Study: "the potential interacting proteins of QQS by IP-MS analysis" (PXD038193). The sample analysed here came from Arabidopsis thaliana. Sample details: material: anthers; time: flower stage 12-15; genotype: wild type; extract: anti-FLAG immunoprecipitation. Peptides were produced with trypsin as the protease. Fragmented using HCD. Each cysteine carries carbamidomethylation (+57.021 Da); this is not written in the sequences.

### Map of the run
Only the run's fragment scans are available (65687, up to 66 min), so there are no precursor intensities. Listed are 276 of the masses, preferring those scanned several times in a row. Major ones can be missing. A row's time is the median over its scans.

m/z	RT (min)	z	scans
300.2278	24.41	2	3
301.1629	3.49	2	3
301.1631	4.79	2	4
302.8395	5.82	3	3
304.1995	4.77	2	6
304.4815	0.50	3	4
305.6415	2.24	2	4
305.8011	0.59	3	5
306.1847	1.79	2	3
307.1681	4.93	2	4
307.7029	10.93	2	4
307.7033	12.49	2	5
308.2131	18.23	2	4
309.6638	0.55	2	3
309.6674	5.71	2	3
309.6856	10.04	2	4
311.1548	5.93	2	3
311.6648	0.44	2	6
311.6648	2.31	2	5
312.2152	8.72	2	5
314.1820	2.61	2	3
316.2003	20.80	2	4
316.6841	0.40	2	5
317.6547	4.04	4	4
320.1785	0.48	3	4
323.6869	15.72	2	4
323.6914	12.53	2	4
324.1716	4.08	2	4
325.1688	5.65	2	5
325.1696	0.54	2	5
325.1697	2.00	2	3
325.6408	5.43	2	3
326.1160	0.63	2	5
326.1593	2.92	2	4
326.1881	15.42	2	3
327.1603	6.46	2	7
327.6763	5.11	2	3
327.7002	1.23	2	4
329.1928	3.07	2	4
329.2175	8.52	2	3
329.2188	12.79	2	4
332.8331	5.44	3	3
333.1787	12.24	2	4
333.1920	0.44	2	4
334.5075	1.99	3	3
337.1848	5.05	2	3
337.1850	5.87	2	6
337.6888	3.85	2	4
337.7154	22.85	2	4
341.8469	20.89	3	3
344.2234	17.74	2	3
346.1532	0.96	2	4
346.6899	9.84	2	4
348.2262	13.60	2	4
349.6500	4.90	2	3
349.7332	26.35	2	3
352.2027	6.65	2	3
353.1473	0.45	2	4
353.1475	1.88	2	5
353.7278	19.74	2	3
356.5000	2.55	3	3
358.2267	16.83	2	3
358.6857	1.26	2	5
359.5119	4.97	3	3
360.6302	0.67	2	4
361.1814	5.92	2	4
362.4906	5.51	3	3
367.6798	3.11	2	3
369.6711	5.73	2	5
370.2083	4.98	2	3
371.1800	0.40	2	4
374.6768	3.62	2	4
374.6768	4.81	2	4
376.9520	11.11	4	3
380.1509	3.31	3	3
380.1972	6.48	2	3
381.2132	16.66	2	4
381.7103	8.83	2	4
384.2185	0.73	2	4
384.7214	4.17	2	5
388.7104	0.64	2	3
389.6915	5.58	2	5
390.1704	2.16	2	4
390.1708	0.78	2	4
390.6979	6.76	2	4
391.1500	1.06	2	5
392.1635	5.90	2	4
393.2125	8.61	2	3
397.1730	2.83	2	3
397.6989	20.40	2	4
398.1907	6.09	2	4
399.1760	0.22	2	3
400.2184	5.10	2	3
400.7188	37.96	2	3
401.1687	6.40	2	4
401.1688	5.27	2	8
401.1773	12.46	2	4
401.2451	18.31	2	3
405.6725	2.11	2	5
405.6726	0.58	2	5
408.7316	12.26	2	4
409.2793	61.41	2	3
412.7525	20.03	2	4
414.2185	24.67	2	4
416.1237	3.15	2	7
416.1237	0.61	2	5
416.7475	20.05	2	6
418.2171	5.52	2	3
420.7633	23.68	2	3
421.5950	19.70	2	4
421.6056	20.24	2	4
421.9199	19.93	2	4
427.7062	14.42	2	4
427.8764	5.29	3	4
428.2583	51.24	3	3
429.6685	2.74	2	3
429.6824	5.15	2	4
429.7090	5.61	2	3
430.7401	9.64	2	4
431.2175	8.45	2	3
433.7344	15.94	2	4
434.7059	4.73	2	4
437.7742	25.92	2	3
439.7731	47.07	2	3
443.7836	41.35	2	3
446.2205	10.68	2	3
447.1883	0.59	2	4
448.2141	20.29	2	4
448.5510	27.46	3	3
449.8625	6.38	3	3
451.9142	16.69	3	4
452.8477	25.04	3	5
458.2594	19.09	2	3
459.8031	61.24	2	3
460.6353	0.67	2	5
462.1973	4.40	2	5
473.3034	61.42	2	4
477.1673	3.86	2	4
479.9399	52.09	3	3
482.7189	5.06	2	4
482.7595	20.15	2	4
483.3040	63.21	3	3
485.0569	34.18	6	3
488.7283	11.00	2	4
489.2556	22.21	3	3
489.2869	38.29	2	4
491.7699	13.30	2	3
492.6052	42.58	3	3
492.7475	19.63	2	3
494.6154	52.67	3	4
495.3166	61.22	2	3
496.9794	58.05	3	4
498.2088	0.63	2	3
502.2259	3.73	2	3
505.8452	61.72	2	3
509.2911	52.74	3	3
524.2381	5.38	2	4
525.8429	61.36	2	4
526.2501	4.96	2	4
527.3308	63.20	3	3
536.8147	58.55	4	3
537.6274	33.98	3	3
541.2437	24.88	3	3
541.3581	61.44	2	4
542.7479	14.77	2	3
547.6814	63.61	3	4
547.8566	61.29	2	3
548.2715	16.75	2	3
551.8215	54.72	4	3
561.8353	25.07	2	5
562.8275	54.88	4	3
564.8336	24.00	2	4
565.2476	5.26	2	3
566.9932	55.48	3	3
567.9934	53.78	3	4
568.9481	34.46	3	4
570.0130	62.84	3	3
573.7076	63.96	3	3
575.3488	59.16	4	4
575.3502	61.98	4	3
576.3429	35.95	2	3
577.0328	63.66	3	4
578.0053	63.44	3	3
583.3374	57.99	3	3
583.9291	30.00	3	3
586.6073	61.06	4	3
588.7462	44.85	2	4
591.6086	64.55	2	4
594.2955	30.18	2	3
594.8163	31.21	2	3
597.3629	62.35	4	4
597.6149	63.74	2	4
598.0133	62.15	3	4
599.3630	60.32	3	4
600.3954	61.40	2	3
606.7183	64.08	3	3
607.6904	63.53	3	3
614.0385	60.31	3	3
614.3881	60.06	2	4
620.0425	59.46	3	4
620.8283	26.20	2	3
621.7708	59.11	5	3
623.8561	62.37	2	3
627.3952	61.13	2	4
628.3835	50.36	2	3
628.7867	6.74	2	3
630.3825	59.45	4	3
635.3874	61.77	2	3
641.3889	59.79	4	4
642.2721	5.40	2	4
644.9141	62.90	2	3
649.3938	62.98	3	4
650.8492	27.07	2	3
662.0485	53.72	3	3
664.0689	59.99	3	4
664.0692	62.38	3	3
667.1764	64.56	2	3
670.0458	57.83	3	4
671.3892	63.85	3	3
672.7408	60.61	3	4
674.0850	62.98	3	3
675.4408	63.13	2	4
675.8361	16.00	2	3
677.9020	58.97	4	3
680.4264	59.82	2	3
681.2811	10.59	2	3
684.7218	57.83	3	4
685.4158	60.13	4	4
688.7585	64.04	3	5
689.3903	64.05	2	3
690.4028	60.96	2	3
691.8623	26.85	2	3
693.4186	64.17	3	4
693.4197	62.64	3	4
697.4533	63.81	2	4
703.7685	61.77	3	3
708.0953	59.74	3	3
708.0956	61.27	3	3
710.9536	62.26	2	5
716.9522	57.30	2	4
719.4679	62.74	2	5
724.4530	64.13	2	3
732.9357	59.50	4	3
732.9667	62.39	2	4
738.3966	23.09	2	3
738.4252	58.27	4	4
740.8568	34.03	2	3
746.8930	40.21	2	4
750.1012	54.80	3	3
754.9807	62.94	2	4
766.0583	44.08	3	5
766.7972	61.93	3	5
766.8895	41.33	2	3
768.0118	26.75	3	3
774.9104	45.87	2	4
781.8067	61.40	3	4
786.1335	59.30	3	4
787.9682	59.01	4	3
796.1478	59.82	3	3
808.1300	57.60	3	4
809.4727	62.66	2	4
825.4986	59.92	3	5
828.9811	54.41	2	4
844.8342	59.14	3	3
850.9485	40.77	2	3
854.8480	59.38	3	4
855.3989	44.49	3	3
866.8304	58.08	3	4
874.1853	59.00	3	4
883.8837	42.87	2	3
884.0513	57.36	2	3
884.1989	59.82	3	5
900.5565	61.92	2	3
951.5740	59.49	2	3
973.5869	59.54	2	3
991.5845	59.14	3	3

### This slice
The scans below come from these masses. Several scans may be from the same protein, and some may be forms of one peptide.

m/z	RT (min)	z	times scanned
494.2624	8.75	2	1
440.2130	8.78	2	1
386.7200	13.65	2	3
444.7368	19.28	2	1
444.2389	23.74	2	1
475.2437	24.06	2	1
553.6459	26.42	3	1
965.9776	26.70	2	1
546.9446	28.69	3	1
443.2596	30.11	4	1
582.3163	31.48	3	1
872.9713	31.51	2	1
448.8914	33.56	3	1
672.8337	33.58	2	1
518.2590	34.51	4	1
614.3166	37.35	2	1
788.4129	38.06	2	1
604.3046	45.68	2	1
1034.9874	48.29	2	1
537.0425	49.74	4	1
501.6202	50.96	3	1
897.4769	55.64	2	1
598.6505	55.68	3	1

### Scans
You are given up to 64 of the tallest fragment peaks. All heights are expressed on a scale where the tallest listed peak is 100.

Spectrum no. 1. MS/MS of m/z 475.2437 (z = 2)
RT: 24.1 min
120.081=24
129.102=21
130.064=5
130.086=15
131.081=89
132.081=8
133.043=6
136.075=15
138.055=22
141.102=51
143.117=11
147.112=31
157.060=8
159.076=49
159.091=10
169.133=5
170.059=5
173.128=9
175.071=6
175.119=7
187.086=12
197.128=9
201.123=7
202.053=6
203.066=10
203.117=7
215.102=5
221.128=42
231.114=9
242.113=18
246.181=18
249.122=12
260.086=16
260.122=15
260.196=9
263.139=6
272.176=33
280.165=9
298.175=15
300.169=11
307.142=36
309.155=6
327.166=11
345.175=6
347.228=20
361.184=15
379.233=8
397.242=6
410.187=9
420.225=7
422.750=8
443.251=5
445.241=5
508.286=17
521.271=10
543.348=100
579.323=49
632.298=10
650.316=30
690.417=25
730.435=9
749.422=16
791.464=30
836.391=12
Likeliest peptide: LWETICK (prob. 99%)
Annotation: 147.112 y1, 307.142 y2, 420.225 y3, 521.271 y4, 650.316 y5, 836.391 y6, 300.169 b2, 129.102 y1-H2O, 130.086 y1-NH3, 632.298 y5-H2O, 410.187 y6-NH3++, 272.176 a2, 133.043 Imm-C(cam), 159.091 Imm-W

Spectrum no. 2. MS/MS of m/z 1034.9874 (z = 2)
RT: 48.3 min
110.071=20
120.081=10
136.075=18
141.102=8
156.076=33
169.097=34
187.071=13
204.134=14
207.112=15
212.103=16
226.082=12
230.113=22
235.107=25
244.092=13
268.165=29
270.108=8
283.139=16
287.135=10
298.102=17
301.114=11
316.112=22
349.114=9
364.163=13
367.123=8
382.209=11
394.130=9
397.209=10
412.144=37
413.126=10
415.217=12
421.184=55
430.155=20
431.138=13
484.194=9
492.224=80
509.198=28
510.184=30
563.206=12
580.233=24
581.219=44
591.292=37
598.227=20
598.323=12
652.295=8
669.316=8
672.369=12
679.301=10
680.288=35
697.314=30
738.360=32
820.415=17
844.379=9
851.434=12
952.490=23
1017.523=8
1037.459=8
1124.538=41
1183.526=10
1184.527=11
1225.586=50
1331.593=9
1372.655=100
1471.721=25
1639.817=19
Likeliest peptide: EGENPAVFTGDTLFVAGCGK (prob. 99%)
Annotation: 204.134 y2, 364.163 y3, 421.184 y4, 492.224 y5, 591.292 y6, 738.360 y7, 851.434 y8, 952.490 y9, 1124.538 y11, 1225.586 y12, 1372.655 y13, 1471.721 y14, 1639.817 y16, 820.415 y16++, 187.071 b2, 316.112 b3, 430.155 b4, 697.314 b7, 844.379 b8, 1331.593 b13, 298.102 b3-H2O, 412.144 b4-H2O, 413.126 b4-NH3, 509.198 b5-H2O, 510.184 b5-NH3, 580.233 b6-H2O, 581.219 b6-NH3, 679.301 b7-H2O, 680.288 b7-NH3, 669.316 a7, 141.102 int. PA-CO, 169.097 int. PA, 212.103 int. NP, 226.082 int. EN-H2O, 244.092 int. EN, 268.165 int. PAV, 283.139 int. NPA, 301.114 int. GEN, 382.209 int. NPAV, 120.081 Imm-F

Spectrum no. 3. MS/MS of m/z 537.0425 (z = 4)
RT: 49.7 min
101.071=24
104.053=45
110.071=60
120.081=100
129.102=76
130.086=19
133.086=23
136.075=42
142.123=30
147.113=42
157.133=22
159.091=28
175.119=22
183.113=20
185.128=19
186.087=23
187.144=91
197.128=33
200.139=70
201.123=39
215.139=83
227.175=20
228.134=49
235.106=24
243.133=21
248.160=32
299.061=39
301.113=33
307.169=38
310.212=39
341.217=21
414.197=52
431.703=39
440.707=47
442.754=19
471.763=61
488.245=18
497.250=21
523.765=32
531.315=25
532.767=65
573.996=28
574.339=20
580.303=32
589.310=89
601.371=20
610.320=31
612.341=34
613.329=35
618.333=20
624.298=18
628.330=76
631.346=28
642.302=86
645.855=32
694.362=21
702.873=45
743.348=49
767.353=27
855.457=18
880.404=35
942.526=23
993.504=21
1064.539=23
Likeliest peptide: LTLGQDINILALHTPCHTK (prob. 99%)
Annotation: 147.113 y1, 248.160 y2, 642.302 y5, 743.348 y6, 880.404 y7, 440.707 y7++, 497.250 y8++, 1064.539 y9, 532.767 y9++, 589.310 y10++, 645.855 y11++, 702.873 y12++, 215.139 b2, 628.330 b6, 855.457 b8, 129.102 y1-H2O, 130.086 y1-NH3, 624.298 y5-H2O, 431.703 y7-H2O++, 488.245 y8-H2O++, 523.765 y9-H2O++, 580.303 y10-H2O++, 694.362 y12-NH3++, 197.128 b2-H2O, 310.212 b3-H2O, 610.320 b6-H2O, 187.144 a2, 157.133 int. LA-CO, 185.128 int. LA, 186.087 int. GQ, 200.139 int. IN-CO, 227.175 int. IL, 228.134 int. IN, 301.113 int. GQD, 341.217 int. INI, 414.197 int. LGQD, 101.071 Imm-Q, 110.071 Imm-H

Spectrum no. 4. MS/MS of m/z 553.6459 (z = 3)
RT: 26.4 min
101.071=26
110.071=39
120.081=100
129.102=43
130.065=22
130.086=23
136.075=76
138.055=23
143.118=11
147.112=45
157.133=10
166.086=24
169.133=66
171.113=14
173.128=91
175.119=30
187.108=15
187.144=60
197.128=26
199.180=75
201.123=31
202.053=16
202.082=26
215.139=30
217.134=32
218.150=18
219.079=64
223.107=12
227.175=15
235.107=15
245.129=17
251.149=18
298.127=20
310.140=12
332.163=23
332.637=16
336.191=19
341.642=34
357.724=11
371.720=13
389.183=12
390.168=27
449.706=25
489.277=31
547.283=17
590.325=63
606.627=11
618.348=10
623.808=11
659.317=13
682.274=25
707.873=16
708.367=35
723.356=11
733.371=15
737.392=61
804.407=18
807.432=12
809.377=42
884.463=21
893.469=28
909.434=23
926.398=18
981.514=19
Likeliest peptide: LIQHLHLADGETLAK (prob. 99%)
Annotation: 147.112 y1, 218.150 y2, 618.348 y6, 733.371 y7, 804.407 y8, 227.175 b2, 371.720 b6++, 129.102 y1-H2O, 130.086 y1-NH3, 201.123 y2-NH3, 707.873 y13-H2O++, 708.367 y13-NH3++, 199.180 a2, 101.071 Imm-Q, 110.071 Imm-H

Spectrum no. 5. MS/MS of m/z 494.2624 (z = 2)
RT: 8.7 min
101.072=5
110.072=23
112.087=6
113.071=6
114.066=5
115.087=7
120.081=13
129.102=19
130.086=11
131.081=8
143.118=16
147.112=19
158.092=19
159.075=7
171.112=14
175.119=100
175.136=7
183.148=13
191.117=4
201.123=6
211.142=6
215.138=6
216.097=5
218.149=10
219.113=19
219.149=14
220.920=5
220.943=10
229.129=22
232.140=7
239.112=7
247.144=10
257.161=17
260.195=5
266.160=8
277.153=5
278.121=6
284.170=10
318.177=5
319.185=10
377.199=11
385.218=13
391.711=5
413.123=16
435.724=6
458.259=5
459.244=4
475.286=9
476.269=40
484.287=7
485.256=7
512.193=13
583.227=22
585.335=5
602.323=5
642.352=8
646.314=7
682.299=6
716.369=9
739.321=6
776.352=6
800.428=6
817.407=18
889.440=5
Likeliest peptide: VATNEQLGR (prob. 99%)
Annotation: 175.119 y1, 232.140 y2, 602.323 y5, 716.369 y6, 817.407 y7, 171.112 b2, 158.092 y1-NH3, 435.724 y8-H2O++, 143.118 a2, 485.256 parent-H2O++, 101.072 Imm-Q, 112.087 Imm-R-NH3

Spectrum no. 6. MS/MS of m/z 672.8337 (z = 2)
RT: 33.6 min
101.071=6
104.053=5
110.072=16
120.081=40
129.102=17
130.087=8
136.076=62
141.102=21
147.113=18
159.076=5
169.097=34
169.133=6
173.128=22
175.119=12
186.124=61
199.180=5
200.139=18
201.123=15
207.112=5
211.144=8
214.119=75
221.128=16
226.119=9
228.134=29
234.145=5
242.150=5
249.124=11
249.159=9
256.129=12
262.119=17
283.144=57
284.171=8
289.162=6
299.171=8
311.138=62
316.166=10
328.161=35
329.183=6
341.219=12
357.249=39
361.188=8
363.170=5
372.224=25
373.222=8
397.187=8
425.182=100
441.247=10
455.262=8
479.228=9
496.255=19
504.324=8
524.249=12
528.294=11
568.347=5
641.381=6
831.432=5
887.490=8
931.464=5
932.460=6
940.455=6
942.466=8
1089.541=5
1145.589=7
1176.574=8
Likeliest peptide: PASFGEDLPFHK (prob. 90%)
Annotation: 147.113 y1, 284.171 y2, 528.294 y4, 641.381 y5, 942.466 y8, 1089.541 y9, 1176.574 y10, 169.097 b2, 256.129 b3, 129.102 y1-H2O, 130.087 y1-NH3, 141.102 a2, 228.134 a3, 110.072 Imm-H, 120.081 Imm-F

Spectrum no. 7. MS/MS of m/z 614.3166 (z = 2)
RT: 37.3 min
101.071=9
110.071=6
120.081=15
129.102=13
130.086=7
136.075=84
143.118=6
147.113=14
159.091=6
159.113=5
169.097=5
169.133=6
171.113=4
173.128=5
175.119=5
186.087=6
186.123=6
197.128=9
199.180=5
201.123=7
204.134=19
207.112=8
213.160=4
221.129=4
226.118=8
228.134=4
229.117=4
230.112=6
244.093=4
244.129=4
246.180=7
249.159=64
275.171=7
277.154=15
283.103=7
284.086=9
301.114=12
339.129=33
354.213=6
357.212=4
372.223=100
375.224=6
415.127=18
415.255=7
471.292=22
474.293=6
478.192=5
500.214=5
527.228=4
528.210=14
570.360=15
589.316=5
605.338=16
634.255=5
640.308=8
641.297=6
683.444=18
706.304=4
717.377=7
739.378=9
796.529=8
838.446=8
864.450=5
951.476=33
Likeliest peptide: YLSFQDVEVK (prob. 99%)
Annotation: 147.113 y1, 246.180 y2, 375.224 y3, 474.293 y4, 589.316 y5, 717.377 y6, 864.450 y7, 951.476 y8, 277.154 b2, 129.102 y1-H2O, 130.086 y1-NH3, 357.212 y3-H2O, 249.159 a2, 478.192 int. SFQD, 101.071 Imm-Q, 120.081 Imm-F, 136.075 Imm-Y

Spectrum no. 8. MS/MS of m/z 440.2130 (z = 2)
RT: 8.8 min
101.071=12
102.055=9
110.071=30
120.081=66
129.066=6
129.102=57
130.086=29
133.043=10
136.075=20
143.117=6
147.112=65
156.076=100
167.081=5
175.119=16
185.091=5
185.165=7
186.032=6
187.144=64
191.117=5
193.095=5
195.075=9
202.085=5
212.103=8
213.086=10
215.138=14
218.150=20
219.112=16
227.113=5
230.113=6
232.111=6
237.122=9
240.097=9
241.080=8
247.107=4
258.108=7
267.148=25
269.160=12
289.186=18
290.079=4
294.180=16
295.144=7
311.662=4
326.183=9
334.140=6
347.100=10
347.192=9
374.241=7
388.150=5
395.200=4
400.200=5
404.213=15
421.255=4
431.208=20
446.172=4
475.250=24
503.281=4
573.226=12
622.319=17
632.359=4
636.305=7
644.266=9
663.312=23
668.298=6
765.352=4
Likeliest peptide: QEFADAAK (prob. 99%)
Annotation: 147.112 y1, 218.150 y2, 289.186 y3, 404.213 y4, 475.250 y5, 622.319 y6, 311.662 y6++, 258.108 b2, 129.102 y1-H2O, 130.086 y1-NH3, 240.097 b2-H2O, 241.080 b2-NH3, 388.150 b3-NH3, 573.226 b5-H2O, 644.266 b6-H2O, 101.071 a1, 230.113 a2, 431.208 parent-H2O++, 334.140 int. FAD, 102.055 Imm-E, 120.081 Imm-F

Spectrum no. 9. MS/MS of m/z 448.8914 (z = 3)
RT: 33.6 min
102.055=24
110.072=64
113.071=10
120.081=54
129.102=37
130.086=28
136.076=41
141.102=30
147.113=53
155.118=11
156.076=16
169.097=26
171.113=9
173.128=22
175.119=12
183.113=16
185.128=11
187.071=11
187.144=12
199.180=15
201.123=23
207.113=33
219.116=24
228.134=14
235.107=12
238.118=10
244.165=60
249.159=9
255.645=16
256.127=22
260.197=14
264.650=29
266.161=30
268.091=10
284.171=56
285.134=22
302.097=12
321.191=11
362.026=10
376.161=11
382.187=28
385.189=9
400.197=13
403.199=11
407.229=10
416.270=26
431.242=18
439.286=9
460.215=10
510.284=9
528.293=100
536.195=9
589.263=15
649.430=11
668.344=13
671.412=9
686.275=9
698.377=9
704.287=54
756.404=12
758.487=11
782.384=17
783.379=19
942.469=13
The same neutral mass as scan 6, at another charge and at about the same time. Shared peaks include that scan's b2, b3, y1, y2, y4 and y8.
Likeliest peptide: PASFGEDLPFHK (prob. 99%)
Annotation: 147.113 y1, 284.171 y2, 431.242 y3, 528.293 y4, 264.650 y4++, 321.191 y5++, 756.404 y6, 942.469 y8, 169.097 b2, 256.127 b3, 403.199 b4, 460.215 b5, 589.263 b6, 704.287 b7, 129.102 y1-H2O, 130.086 y1-NH3, 266.161 y2-H2O, 510.284 y4-H2O, 238.118 b3-H2O, 385.189 b4-H2O, 686.275 b7-H2O, 141.102 a2, 228.134 a3, 187.071 int. GE, 207.113 int. SF-CO, 235.107 int. SF, 285.134 int. FH, 302.097 int. GED, 382.187 int. PFH, 102.055 Imm-E, 110.072 Imm-H, 120.081 Imm-F

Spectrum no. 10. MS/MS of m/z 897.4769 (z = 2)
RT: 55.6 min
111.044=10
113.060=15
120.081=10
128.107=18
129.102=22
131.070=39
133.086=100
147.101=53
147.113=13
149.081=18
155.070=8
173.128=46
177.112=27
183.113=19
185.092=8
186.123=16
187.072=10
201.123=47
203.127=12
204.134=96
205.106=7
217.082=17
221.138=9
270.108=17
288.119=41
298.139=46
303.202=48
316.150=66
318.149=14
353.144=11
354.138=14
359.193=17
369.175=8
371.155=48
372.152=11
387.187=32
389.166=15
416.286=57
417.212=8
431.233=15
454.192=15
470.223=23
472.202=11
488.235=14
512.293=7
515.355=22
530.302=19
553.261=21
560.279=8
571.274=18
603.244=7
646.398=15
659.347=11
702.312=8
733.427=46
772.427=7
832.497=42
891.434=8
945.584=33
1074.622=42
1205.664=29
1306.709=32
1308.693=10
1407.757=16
Likeliest peptide: VTDATTMEIVSMVLVGK (prob. 99%)
Annotation: 147.113 y1, 204.134 y2, 303.202 y3, 416.286 y4, 515.355 y5, 646.398 y6, 733.427 y7, 832.497 y8, 945.584 y9, 1074.622 y10, 1205.664 y11, 1306.709 y12, 1407.757 y13, 201.123 b2, 316.150 b3, 387.187 b4, 488.235 b5, 129.102 y1-H2O, 186.123 y2-H2O, 183.113 b2-H2O, 298.139 b3-H2O, 369.175 b4-H2O, 470.223 b5-H2O, 571.274 b6-H2O, 702.312 b7-H2O, 173.128 a2, 359.193 a4, 187.072 int. DA, 217.082 int. TD, 270.108 int. TDA-H2O, 288.119 int. TDA, 318.149 int. VSM, 389.166 int. TDAT, 431.233 int. IVSM

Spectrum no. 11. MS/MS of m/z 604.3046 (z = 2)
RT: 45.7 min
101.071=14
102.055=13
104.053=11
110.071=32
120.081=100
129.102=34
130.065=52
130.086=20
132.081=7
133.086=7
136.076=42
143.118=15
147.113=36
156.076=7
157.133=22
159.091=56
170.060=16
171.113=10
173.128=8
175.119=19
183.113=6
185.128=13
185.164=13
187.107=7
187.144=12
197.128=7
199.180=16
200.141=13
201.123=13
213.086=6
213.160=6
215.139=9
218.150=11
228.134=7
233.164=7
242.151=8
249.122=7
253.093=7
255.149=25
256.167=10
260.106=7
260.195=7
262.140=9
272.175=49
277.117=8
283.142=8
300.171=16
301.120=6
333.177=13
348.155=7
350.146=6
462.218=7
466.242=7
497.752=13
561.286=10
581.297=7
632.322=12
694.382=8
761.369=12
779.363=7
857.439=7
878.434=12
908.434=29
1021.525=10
Likeliest peptide: WLFEAVEDAK (prob. 99%)
Annotation: 147.113 y1, 218.150 y2, 333.177 y3, 462.218 y4, 561.286 y5, 632.322 y6, 761.369 y7, 908.434 y8, 1021.525 y9, 300.171 b2, 129.102 y1-H2O, 130.086 y1-NH3, 200.141 y2-H2O, 201.123 y2-NH3, 272.175 a2, 348.155 int. FEA, 102.055 Imm-E, 120.081 Imm-F, 159.091 Imm-W

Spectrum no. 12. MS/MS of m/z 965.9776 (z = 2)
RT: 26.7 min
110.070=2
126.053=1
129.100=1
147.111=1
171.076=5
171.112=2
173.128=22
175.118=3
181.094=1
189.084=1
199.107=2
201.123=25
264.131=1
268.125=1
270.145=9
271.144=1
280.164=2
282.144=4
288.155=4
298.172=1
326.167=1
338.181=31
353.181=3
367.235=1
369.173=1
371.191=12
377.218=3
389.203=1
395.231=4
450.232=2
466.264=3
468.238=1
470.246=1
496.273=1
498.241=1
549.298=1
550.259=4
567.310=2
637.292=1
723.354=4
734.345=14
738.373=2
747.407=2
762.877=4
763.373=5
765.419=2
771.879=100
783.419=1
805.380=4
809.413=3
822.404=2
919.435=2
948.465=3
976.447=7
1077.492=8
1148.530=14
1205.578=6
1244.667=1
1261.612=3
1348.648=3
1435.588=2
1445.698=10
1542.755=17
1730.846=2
Likeliest peptide: TVSTPPSIATGNAPSPDYR (prob. 99%)
Annotation: 175.118 y1, 338.181 y2, 550.259 y4, 637.292 y5, 734.345 y6, 805.380 y7, 976.447 y9, 1077.492 y10, 1148.530 y11, 1261.612 y12, 1348.648 y13, 1445.698 y14, 723.354 y14++, 1542.755 y15, 771.879 y15++, 822.404 y16++, 201.123 b2, 288.155 b3, 389.203 b4, 783.419 b8, 762.877 y15-H2O++, 763.373 y15-NH3++, 270.145 b3-H2O, 371.191 b4-H2O, 765.419 b8-H2O, 173.128 a2, 171.112 int. TP-CO, 199.107 int. TP, 282.144 int. PPS, 353.181 int. APSP, 395.231 int. PPSI, 466.264 int. PPSIA, 567.310 int. PPSIAT

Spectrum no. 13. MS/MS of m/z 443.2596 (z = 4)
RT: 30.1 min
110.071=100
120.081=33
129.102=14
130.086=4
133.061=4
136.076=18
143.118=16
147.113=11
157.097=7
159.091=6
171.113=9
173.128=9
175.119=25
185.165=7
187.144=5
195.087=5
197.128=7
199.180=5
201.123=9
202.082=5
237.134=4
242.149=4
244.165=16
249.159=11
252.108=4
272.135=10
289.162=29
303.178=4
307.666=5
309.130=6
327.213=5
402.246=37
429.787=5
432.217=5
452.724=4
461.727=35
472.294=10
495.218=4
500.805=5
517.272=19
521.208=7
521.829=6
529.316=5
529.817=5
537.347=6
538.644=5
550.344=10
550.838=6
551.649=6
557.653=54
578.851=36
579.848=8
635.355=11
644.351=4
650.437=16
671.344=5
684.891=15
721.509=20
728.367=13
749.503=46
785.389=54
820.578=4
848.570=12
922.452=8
Likeliest peptide: VGLRPILVHGGGPDINR (prob. 99%)
Annotation: 175.119 y1, 289.162 y2, 402.246 y3, 517.272 y4, 307.666 y5++, 671.344 y6, 728.367 y7, 785.389 y8, 922.452 y9, 461.727 y9++, 538.644 y15+++, 557.653 y16+++, 157.097 b2, 749.503 b7, 848.570 b8, 521.829 b10++, 550.344 b11++, 578.851 b12++, 684.891 b14++, 272.135 y2-NH3, 452.724 y9-H2O++, 129.102 a2, 721.509 a7, 820.578 a8, 143.118 int. GL-CO, 171.113 int. GL, 195.087 int. HG, 237.134 int. VH, 252.108 int. HGG, 309.130 int. HGGG, 327.213 int. GLR, 110.071 Imm-H

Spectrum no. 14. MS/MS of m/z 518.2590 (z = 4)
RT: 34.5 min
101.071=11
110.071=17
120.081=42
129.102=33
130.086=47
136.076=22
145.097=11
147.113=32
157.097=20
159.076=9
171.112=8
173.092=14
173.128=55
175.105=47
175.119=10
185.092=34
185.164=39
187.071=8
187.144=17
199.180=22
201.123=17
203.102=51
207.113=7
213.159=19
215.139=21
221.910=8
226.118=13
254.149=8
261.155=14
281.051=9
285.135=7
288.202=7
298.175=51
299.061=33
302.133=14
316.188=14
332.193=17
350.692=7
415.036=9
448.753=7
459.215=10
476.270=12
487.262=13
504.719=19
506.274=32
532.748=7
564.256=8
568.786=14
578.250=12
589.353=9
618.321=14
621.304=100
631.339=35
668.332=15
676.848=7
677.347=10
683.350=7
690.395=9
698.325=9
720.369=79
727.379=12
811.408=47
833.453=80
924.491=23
Likeliest peptide: TGSHNTHLCFPQTLDTIK (prob. 90%)
Annotation: 147.113 y1, 476.270 y4, 589.353 y5, 690.395 y6, 159.076 b2, 504.719 b9++, 578.250 b10++, 129.102 y1-H2O, 130.086 y1-NH3, 101.071 Imm-Q, 110.071 Imm-H, 120.081 Imm-F
Looks chimeric with: TTLVDSMLR/2 at m/z 518.28, with 175.119 y1, 203.102 b2, 288.202 y2, 316.188 b3, 506.274 y4, 621.304 y5, 720.369 y6, 833.453 y7

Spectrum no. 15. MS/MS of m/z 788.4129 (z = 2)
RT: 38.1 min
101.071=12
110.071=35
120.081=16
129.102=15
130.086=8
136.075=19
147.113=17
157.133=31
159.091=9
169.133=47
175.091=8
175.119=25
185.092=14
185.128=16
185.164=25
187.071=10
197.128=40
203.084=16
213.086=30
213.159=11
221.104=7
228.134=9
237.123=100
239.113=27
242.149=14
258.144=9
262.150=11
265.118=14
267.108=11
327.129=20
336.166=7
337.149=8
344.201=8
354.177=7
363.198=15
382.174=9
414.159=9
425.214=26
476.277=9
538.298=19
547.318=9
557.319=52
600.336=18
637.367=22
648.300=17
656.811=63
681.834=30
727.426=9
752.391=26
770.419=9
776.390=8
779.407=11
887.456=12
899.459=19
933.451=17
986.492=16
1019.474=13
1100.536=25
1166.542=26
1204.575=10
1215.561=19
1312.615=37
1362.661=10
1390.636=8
Likeliest peptide: VIPVFNENDAISTR as its M+1 isotope (prob. 90%)
Annotation: 175.119 y1, 363.198 y3, 476.277 y4, 547.318 y5, 776.390 y7, 1019.474 y9, 1166.542 y10, 1362.661 y12, 681.834 y12++, 213.159 b2, 185.164 a2, 120.081 Imm-F
Looks chimeric with: TYPDNSFDVIYSR/2 at m/z 788.87, with 262.150 y2, 265.118 b2, 425.214 y3, 538.298 y4, 637.367 y5, 752.391 y6, 899.459 y7, 986.492 y8, 1100.536 y9, 1215.561 y10, 1312.615 y11

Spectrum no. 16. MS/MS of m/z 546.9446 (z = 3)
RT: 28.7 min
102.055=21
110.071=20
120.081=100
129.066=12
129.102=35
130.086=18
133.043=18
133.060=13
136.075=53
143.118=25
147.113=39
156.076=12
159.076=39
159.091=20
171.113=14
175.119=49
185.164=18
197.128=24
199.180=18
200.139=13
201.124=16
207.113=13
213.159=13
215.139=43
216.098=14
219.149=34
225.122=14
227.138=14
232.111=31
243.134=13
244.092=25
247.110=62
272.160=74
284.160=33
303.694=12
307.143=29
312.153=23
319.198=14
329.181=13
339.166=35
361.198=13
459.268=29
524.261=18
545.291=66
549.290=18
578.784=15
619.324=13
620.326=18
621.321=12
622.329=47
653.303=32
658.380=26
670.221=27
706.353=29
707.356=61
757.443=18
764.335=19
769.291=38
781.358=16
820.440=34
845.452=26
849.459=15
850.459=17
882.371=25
Likeliest peptide: CHQDEVLVLPETAK (prob. 99%)
Annotation: 147.113 y1, 319.198 y3, 545.291 y5, 658.380 y6, 757.443 y7, 670.221 b5, 769.291 b6, 882.371 b7, 129.102 y1-H2O, 130.086 y1-NH3, 200.139 y2-H2O, 201.124 y2-NH3, 133.043 a1, 102.055 Imm-E, 110.071 Imm-H

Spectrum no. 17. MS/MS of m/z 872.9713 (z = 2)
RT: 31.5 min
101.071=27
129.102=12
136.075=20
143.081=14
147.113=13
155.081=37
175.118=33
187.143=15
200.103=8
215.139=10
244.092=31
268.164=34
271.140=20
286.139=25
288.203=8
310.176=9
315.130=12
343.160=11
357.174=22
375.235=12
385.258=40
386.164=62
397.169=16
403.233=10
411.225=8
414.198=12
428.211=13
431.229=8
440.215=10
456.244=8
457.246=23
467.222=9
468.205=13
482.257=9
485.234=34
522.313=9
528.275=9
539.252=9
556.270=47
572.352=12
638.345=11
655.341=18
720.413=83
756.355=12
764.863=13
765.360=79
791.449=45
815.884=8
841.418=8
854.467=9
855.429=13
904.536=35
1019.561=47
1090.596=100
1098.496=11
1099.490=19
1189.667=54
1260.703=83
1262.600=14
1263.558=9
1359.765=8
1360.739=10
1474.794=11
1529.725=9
Likeliest peptide: AAQDVAVADLAPTHPIR (prob. 99%)
Annotation: 175.118 y1, 288.203 y2, 385.258 y3, 522.313 y4, 720.413 y6, 791.449 y7, 904.536 y8, 1019.561 y9, 1090.596 y10, 1189.667 y11, 1260.703 y12, 1359.765 y13, 1474.794 y14, 143.081 b2, 271.140 b3, 386.164 b4, 485.234 b5, 556.270 b6, 655.341 b7, 467.222 b5-H2O, 468.205 b5-NH3, 528.275 a6, 200.103 int. AQ, 244.092 int. QD, 286.139 int. DVA, 315.130 int. AQD, 343.160 int. QDV, 357.174 int. AVAD, 414.198 int. AQDV, 101.071 Imm-Q

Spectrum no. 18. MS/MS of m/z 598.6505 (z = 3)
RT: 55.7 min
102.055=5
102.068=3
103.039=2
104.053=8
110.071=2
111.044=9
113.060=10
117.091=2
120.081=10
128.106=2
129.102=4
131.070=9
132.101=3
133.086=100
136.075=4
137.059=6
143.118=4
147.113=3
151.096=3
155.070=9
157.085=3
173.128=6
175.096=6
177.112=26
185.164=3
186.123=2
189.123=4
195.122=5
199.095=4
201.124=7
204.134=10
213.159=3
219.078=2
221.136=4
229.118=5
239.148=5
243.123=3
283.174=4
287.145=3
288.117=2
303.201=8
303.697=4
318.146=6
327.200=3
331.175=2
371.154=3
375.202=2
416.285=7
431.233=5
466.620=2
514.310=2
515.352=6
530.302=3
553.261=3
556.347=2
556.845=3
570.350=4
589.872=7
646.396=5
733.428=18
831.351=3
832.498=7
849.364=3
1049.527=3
Same neutral mass as scan 10, at another charge and at about the same time. Recurring here: that scan's y1, y2, y3, y4, y5, y6, y7 and y8.
Likeliest peptide: VTDATTMEIVSMVLVGK (prob. 99%)
Annotation: 147.113 y1, 204.134 y2, 303.201 y3, 416.285 y4, 515.352 y5, 646.396 y6, 733.428 y7, 832.498 y8, 201.124 b2, 849.364 b8, 129.102 y1-H2O, 186.123 y2-H2O, 831.351 b8-H2O, 173.128 a2, 288.117 int. TDA, 318.146 int. VSM, 431.233 int. IVSM, 102.055 Imm-E, 104.053 Imm-M

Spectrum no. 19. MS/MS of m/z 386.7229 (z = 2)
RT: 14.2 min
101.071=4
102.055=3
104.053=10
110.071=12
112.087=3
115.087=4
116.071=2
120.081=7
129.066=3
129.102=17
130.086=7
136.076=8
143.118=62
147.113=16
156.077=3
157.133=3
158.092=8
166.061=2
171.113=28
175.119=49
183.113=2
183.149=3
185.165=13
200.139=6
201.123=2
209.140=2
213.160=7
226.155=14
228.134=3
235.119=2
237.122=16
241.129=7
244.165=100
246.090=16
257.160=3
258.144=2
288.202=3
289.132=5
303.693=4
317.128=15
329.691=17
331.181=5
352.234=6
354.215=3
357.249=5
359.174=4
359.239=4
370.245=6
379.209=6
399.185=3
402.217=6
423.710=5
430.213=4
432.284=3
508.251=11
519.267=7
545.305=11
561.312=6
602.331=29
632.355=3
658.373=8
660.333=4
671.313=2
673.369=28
Likeliest peptide: VAGGMIPK (prob. 98%)
Annotation: 147.113 y1, 244.165 y2, 357.249 y3, 545.305 y5, 602.331 y6, 673.369 y7, 171.113 b2, 228.134 b3, 129.102 y1-H2O, 130.086 y1-NH3, 226.155 y2-H2O, 143.118 a2, 200.139 a3, 101.071 int. AG-CO, 129.066 int. AG, 246.090 int. GGM, 317.128 int. AGGM, 359.174 int. GGMI, 104.053 Imm-M

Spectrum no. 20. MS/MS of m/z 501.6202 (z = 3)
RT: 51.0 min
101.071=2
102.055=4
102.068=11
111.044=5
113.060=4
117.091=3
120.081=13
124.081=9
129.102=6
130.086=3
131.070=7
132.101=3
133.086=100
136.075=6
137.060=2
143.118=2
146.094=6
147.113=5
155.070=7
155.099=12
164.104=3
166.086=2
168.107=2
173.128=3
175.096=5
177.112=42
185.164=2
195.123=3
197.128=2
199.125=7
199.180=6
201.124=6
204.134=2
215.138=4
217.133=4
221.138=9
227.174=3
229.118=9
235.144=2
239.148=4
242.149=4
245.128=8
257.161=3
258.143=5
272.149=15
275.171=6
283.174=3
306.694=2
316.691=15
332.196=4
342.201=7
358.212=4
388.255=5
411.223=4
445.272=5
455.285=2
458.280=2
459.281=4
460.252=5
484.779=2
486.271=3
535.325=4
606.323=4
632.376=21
Likeliest peptide: VEILSESLPFIQK (prob. 99%)
Annotation: 147.113 y1, 275.171 y2, 388.255 y3, 535.325 y4, 632.376 y5, 316.691 y5++, 229.118 b2, 342.201 b3, 455.285 b4, 129.102 y1-H2O, 130.086 y1-NH3, 257.161 y2-H2O, 258.143 y2-NH3, 201.124 a2, 358.212 int. LPF, 486.271 int. PFIQ, 101.071 Imm-Q, 102.055 Imm-E, 120.081 Imm-F

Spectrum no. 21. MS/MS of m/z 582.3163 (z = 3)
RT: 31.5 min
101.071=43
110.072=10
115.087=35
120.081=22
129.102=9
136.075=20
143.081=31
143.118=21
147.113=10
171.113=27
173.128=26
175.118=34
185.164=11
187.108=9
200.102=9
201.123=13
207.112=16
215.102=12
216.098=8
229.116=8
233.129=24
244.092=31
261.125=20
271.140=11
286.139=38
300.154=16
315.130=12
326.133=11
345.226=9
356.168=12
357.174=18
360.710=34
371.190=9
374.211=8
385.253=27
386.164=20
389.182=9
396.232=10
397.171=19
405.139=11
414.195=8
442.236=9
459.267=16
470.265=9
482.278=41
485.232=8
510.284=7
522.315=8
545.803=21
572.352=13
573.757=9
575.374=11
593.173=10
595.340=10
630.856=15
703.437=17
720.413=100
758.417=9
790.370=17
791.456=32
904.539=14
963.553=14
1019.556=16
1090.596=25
The same neutral mass as scan 17, at another charge and at about the same time. Recurring here: scan 17's y1, y3, y4, y6, y7, y8, y9 and y10.
Likeliest peptide: AAQDVAVADLAPTHPIR (prob. 99%)
Annotation: 175.118 y1, 385.253 y3, 522.315 y4, 720.413 y6, 360.710 y6++, 791.456 y7, 396.232 y7++, 904.539 y8, 1019.556 y9, 510.284 y9++, 1090.596 y10, 545.803 y10++, 595.340 y11++, 630.856 y12++, 143.081 b2, 271.140 b3, 386.164 b4, 485.232 b5, 115.087 a2, 143.118 int. VA-CO, 171.113 int. VA, 187.108 int. DV-CO, 200.102 int. AQ, 201.123 int. DL-CO, 215.102 int. DV, 216.098 int. QD-CO, 229.116 int. DL, 244.092 int. QD, 286.139 int. DVA, 300.154 int. ADL, 315.130 int. AQD, 357.174 int. AVAD, 371.190 int. ADLA, 414.195 int. AQDV, 101.071 Imm-Q, 110.072 Imm-H

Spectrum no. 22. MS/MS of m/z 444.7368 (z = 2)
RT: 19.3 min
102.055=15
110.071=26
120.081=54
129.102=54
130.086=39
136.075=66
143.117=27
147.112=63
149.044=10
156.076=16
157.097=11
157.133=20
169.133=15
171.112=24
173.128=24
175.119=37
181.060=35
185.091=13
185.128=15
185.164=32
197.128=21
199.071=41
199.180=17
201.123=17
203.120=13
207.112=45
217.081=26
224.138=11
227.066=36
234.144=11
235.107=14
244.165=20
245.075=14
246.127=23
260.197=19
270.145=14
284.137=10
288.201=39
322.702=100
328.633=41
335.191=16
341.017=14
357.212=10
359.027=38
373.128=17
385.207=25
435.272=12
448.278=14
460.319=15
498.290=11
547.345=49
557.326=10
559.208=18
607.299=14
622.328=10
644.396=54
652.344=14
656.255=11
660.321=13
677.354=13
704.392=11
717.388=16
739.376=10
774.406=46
Likeliest peptide: EDPSSLIK (prob. 98%)
Annotation: 147.112 y1, 260.197 y2, 547.345 y5, 644.396 y6, 322.702 y6++, 245.075 b2, 129.102 y1-H2O, 130.086 y1-NH3, 227.066 b2-H2O, 102.055 a1, 217.081 a2, 385.207 int. PSSL, 498.290 int. PSSLI

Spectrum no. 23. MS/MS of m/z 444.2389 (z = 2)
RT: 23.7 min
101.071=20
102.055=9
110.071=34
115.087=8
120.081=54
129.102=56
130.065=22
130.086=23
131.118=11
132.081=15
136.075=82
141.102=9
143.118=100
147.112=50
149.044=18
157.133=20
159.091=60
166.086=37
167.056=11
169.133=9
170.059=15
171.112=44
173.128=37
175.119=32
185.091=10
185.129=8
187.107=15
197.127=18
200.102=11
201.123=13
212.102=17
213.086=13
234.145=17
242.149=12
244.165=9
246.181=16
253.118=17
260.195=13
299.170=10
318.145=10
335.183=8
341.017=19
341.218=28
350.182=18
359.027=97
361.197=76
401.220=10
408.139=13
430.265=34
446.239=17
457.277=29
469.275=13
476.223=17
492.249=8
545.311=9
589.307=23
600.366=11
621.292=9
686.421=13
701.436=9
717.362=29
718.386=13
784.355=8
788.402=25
Likeliest peptide: VAQLDWR (prob. 99%)
Annotation: 175.119 y1, 361.197 y2, 476.223 y3, 589.307 y4, 717.362 y5, 788.402 y6, 171.112 b2, 299.170 b3, 350.182 y5-H2O++, 143.118 a2, 101.071 Imm-Q, 159.091 Imm-W

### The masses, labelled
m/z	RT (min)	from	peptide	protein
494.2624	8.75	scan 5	VATNEQLGR	SCPL29
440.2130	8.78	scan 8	QEFADAAK	GGP1
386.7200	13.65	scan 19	VAGGMIPK	NAGK
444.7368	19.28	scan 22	EDPSSLIK	NAGK
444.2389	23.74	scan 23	VAQLDWR	At1g30300 (Q6NNG9)
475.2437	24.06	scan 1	LWETICK	GGP1
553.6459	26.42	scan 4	LIQHLHLADGETLAK	MATH domain-containing protein (A0A178WJD9)
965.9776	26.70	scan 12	TVSTPPSIATGNAPSPDYR	NAGK
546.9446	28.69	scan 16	CHQDEVLVLPETAK	GGP1
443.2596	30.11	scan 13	VGLRPILVHGGGPDINR	NAGK
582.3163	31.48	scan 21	AAQDVAVADLAPTHPIR	GRF8
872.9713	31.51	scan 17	AAQDVAVADLAPTHPIR	GRF8
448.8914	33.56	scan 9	PASFGEDLPFHK	MATH domain-containing protein (A0A178WJD9)
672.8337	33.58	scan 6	PASFGEDLPFHK	MATH domain-containing protein (A0A178WJD9)
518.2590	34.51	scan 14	TGSHNTHLCFPQTLDTIK	At1g30300 (Q6NNG9)
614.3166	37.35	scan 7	YLSFQDVEVK	MATH domain-containing protein (A0A178WJD9)
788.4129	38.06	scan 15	VIPVFNENDAISTR as its M+1 isotope	-
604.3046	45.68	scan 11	WLFEAVEDAK	SCPL29
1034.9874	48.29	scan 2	EGENPAVFTGDTLFVAGCGK	GLX2-2
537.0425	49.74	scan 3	LTLGQDINILALHTPCHTK	GLX2-2
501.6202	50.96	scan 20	VEILSESLPFIQK	NAGK
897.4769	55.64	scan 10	VTDATTMEIVSMVLVGK	NAGK
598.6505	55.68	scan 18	VTDATTMEIVSMVLVGK	NAGK

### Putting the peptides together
- Scans 1, 8 and 16: 3 peptides of Gamma-glutamyl peptidase 1 (GGP1, Q9M0A7). These scans cover residues 154-167, 215-222 and 234-240 of its 250 residues.
- Scans 2 and 3: 2 peptides of Hydroxyacylglutathione hydrolase cytoplasmic (GLX2-2, O24496). These scans cover residues 96-114 and 125-144 of its 258 residues.
- Scans 4, 6, 7 and 9: 3 peptides of MATH domain-containing protein (At1g65150, A0A178WJD9). These scans cover residues 96-105, 151-162 and 206-220 of its 296 residues.
- Scans 5 and 11: 2 peptides of Serine carboxypeptidase-like 29 (SCPL29, Q949Q7). These scans cover residues 57-65 and 70-79 of its 479 residues.
- Scans 10, 12, 13, 18, 19, 20 and 22: 6 peptides of Acetylglutamate kinase, chloroplastic (NAGK, Q9SCL7). These scans cover residues 51-82, 116-132, 149-165, 275-282 and 298-305 of its 347 residues.
- Scans 14 and 23: 2 peptides of At1g30300 (At1g30300, Q6NNG9). These scans cover residues 175-181 and 258-275 of its 324 residues.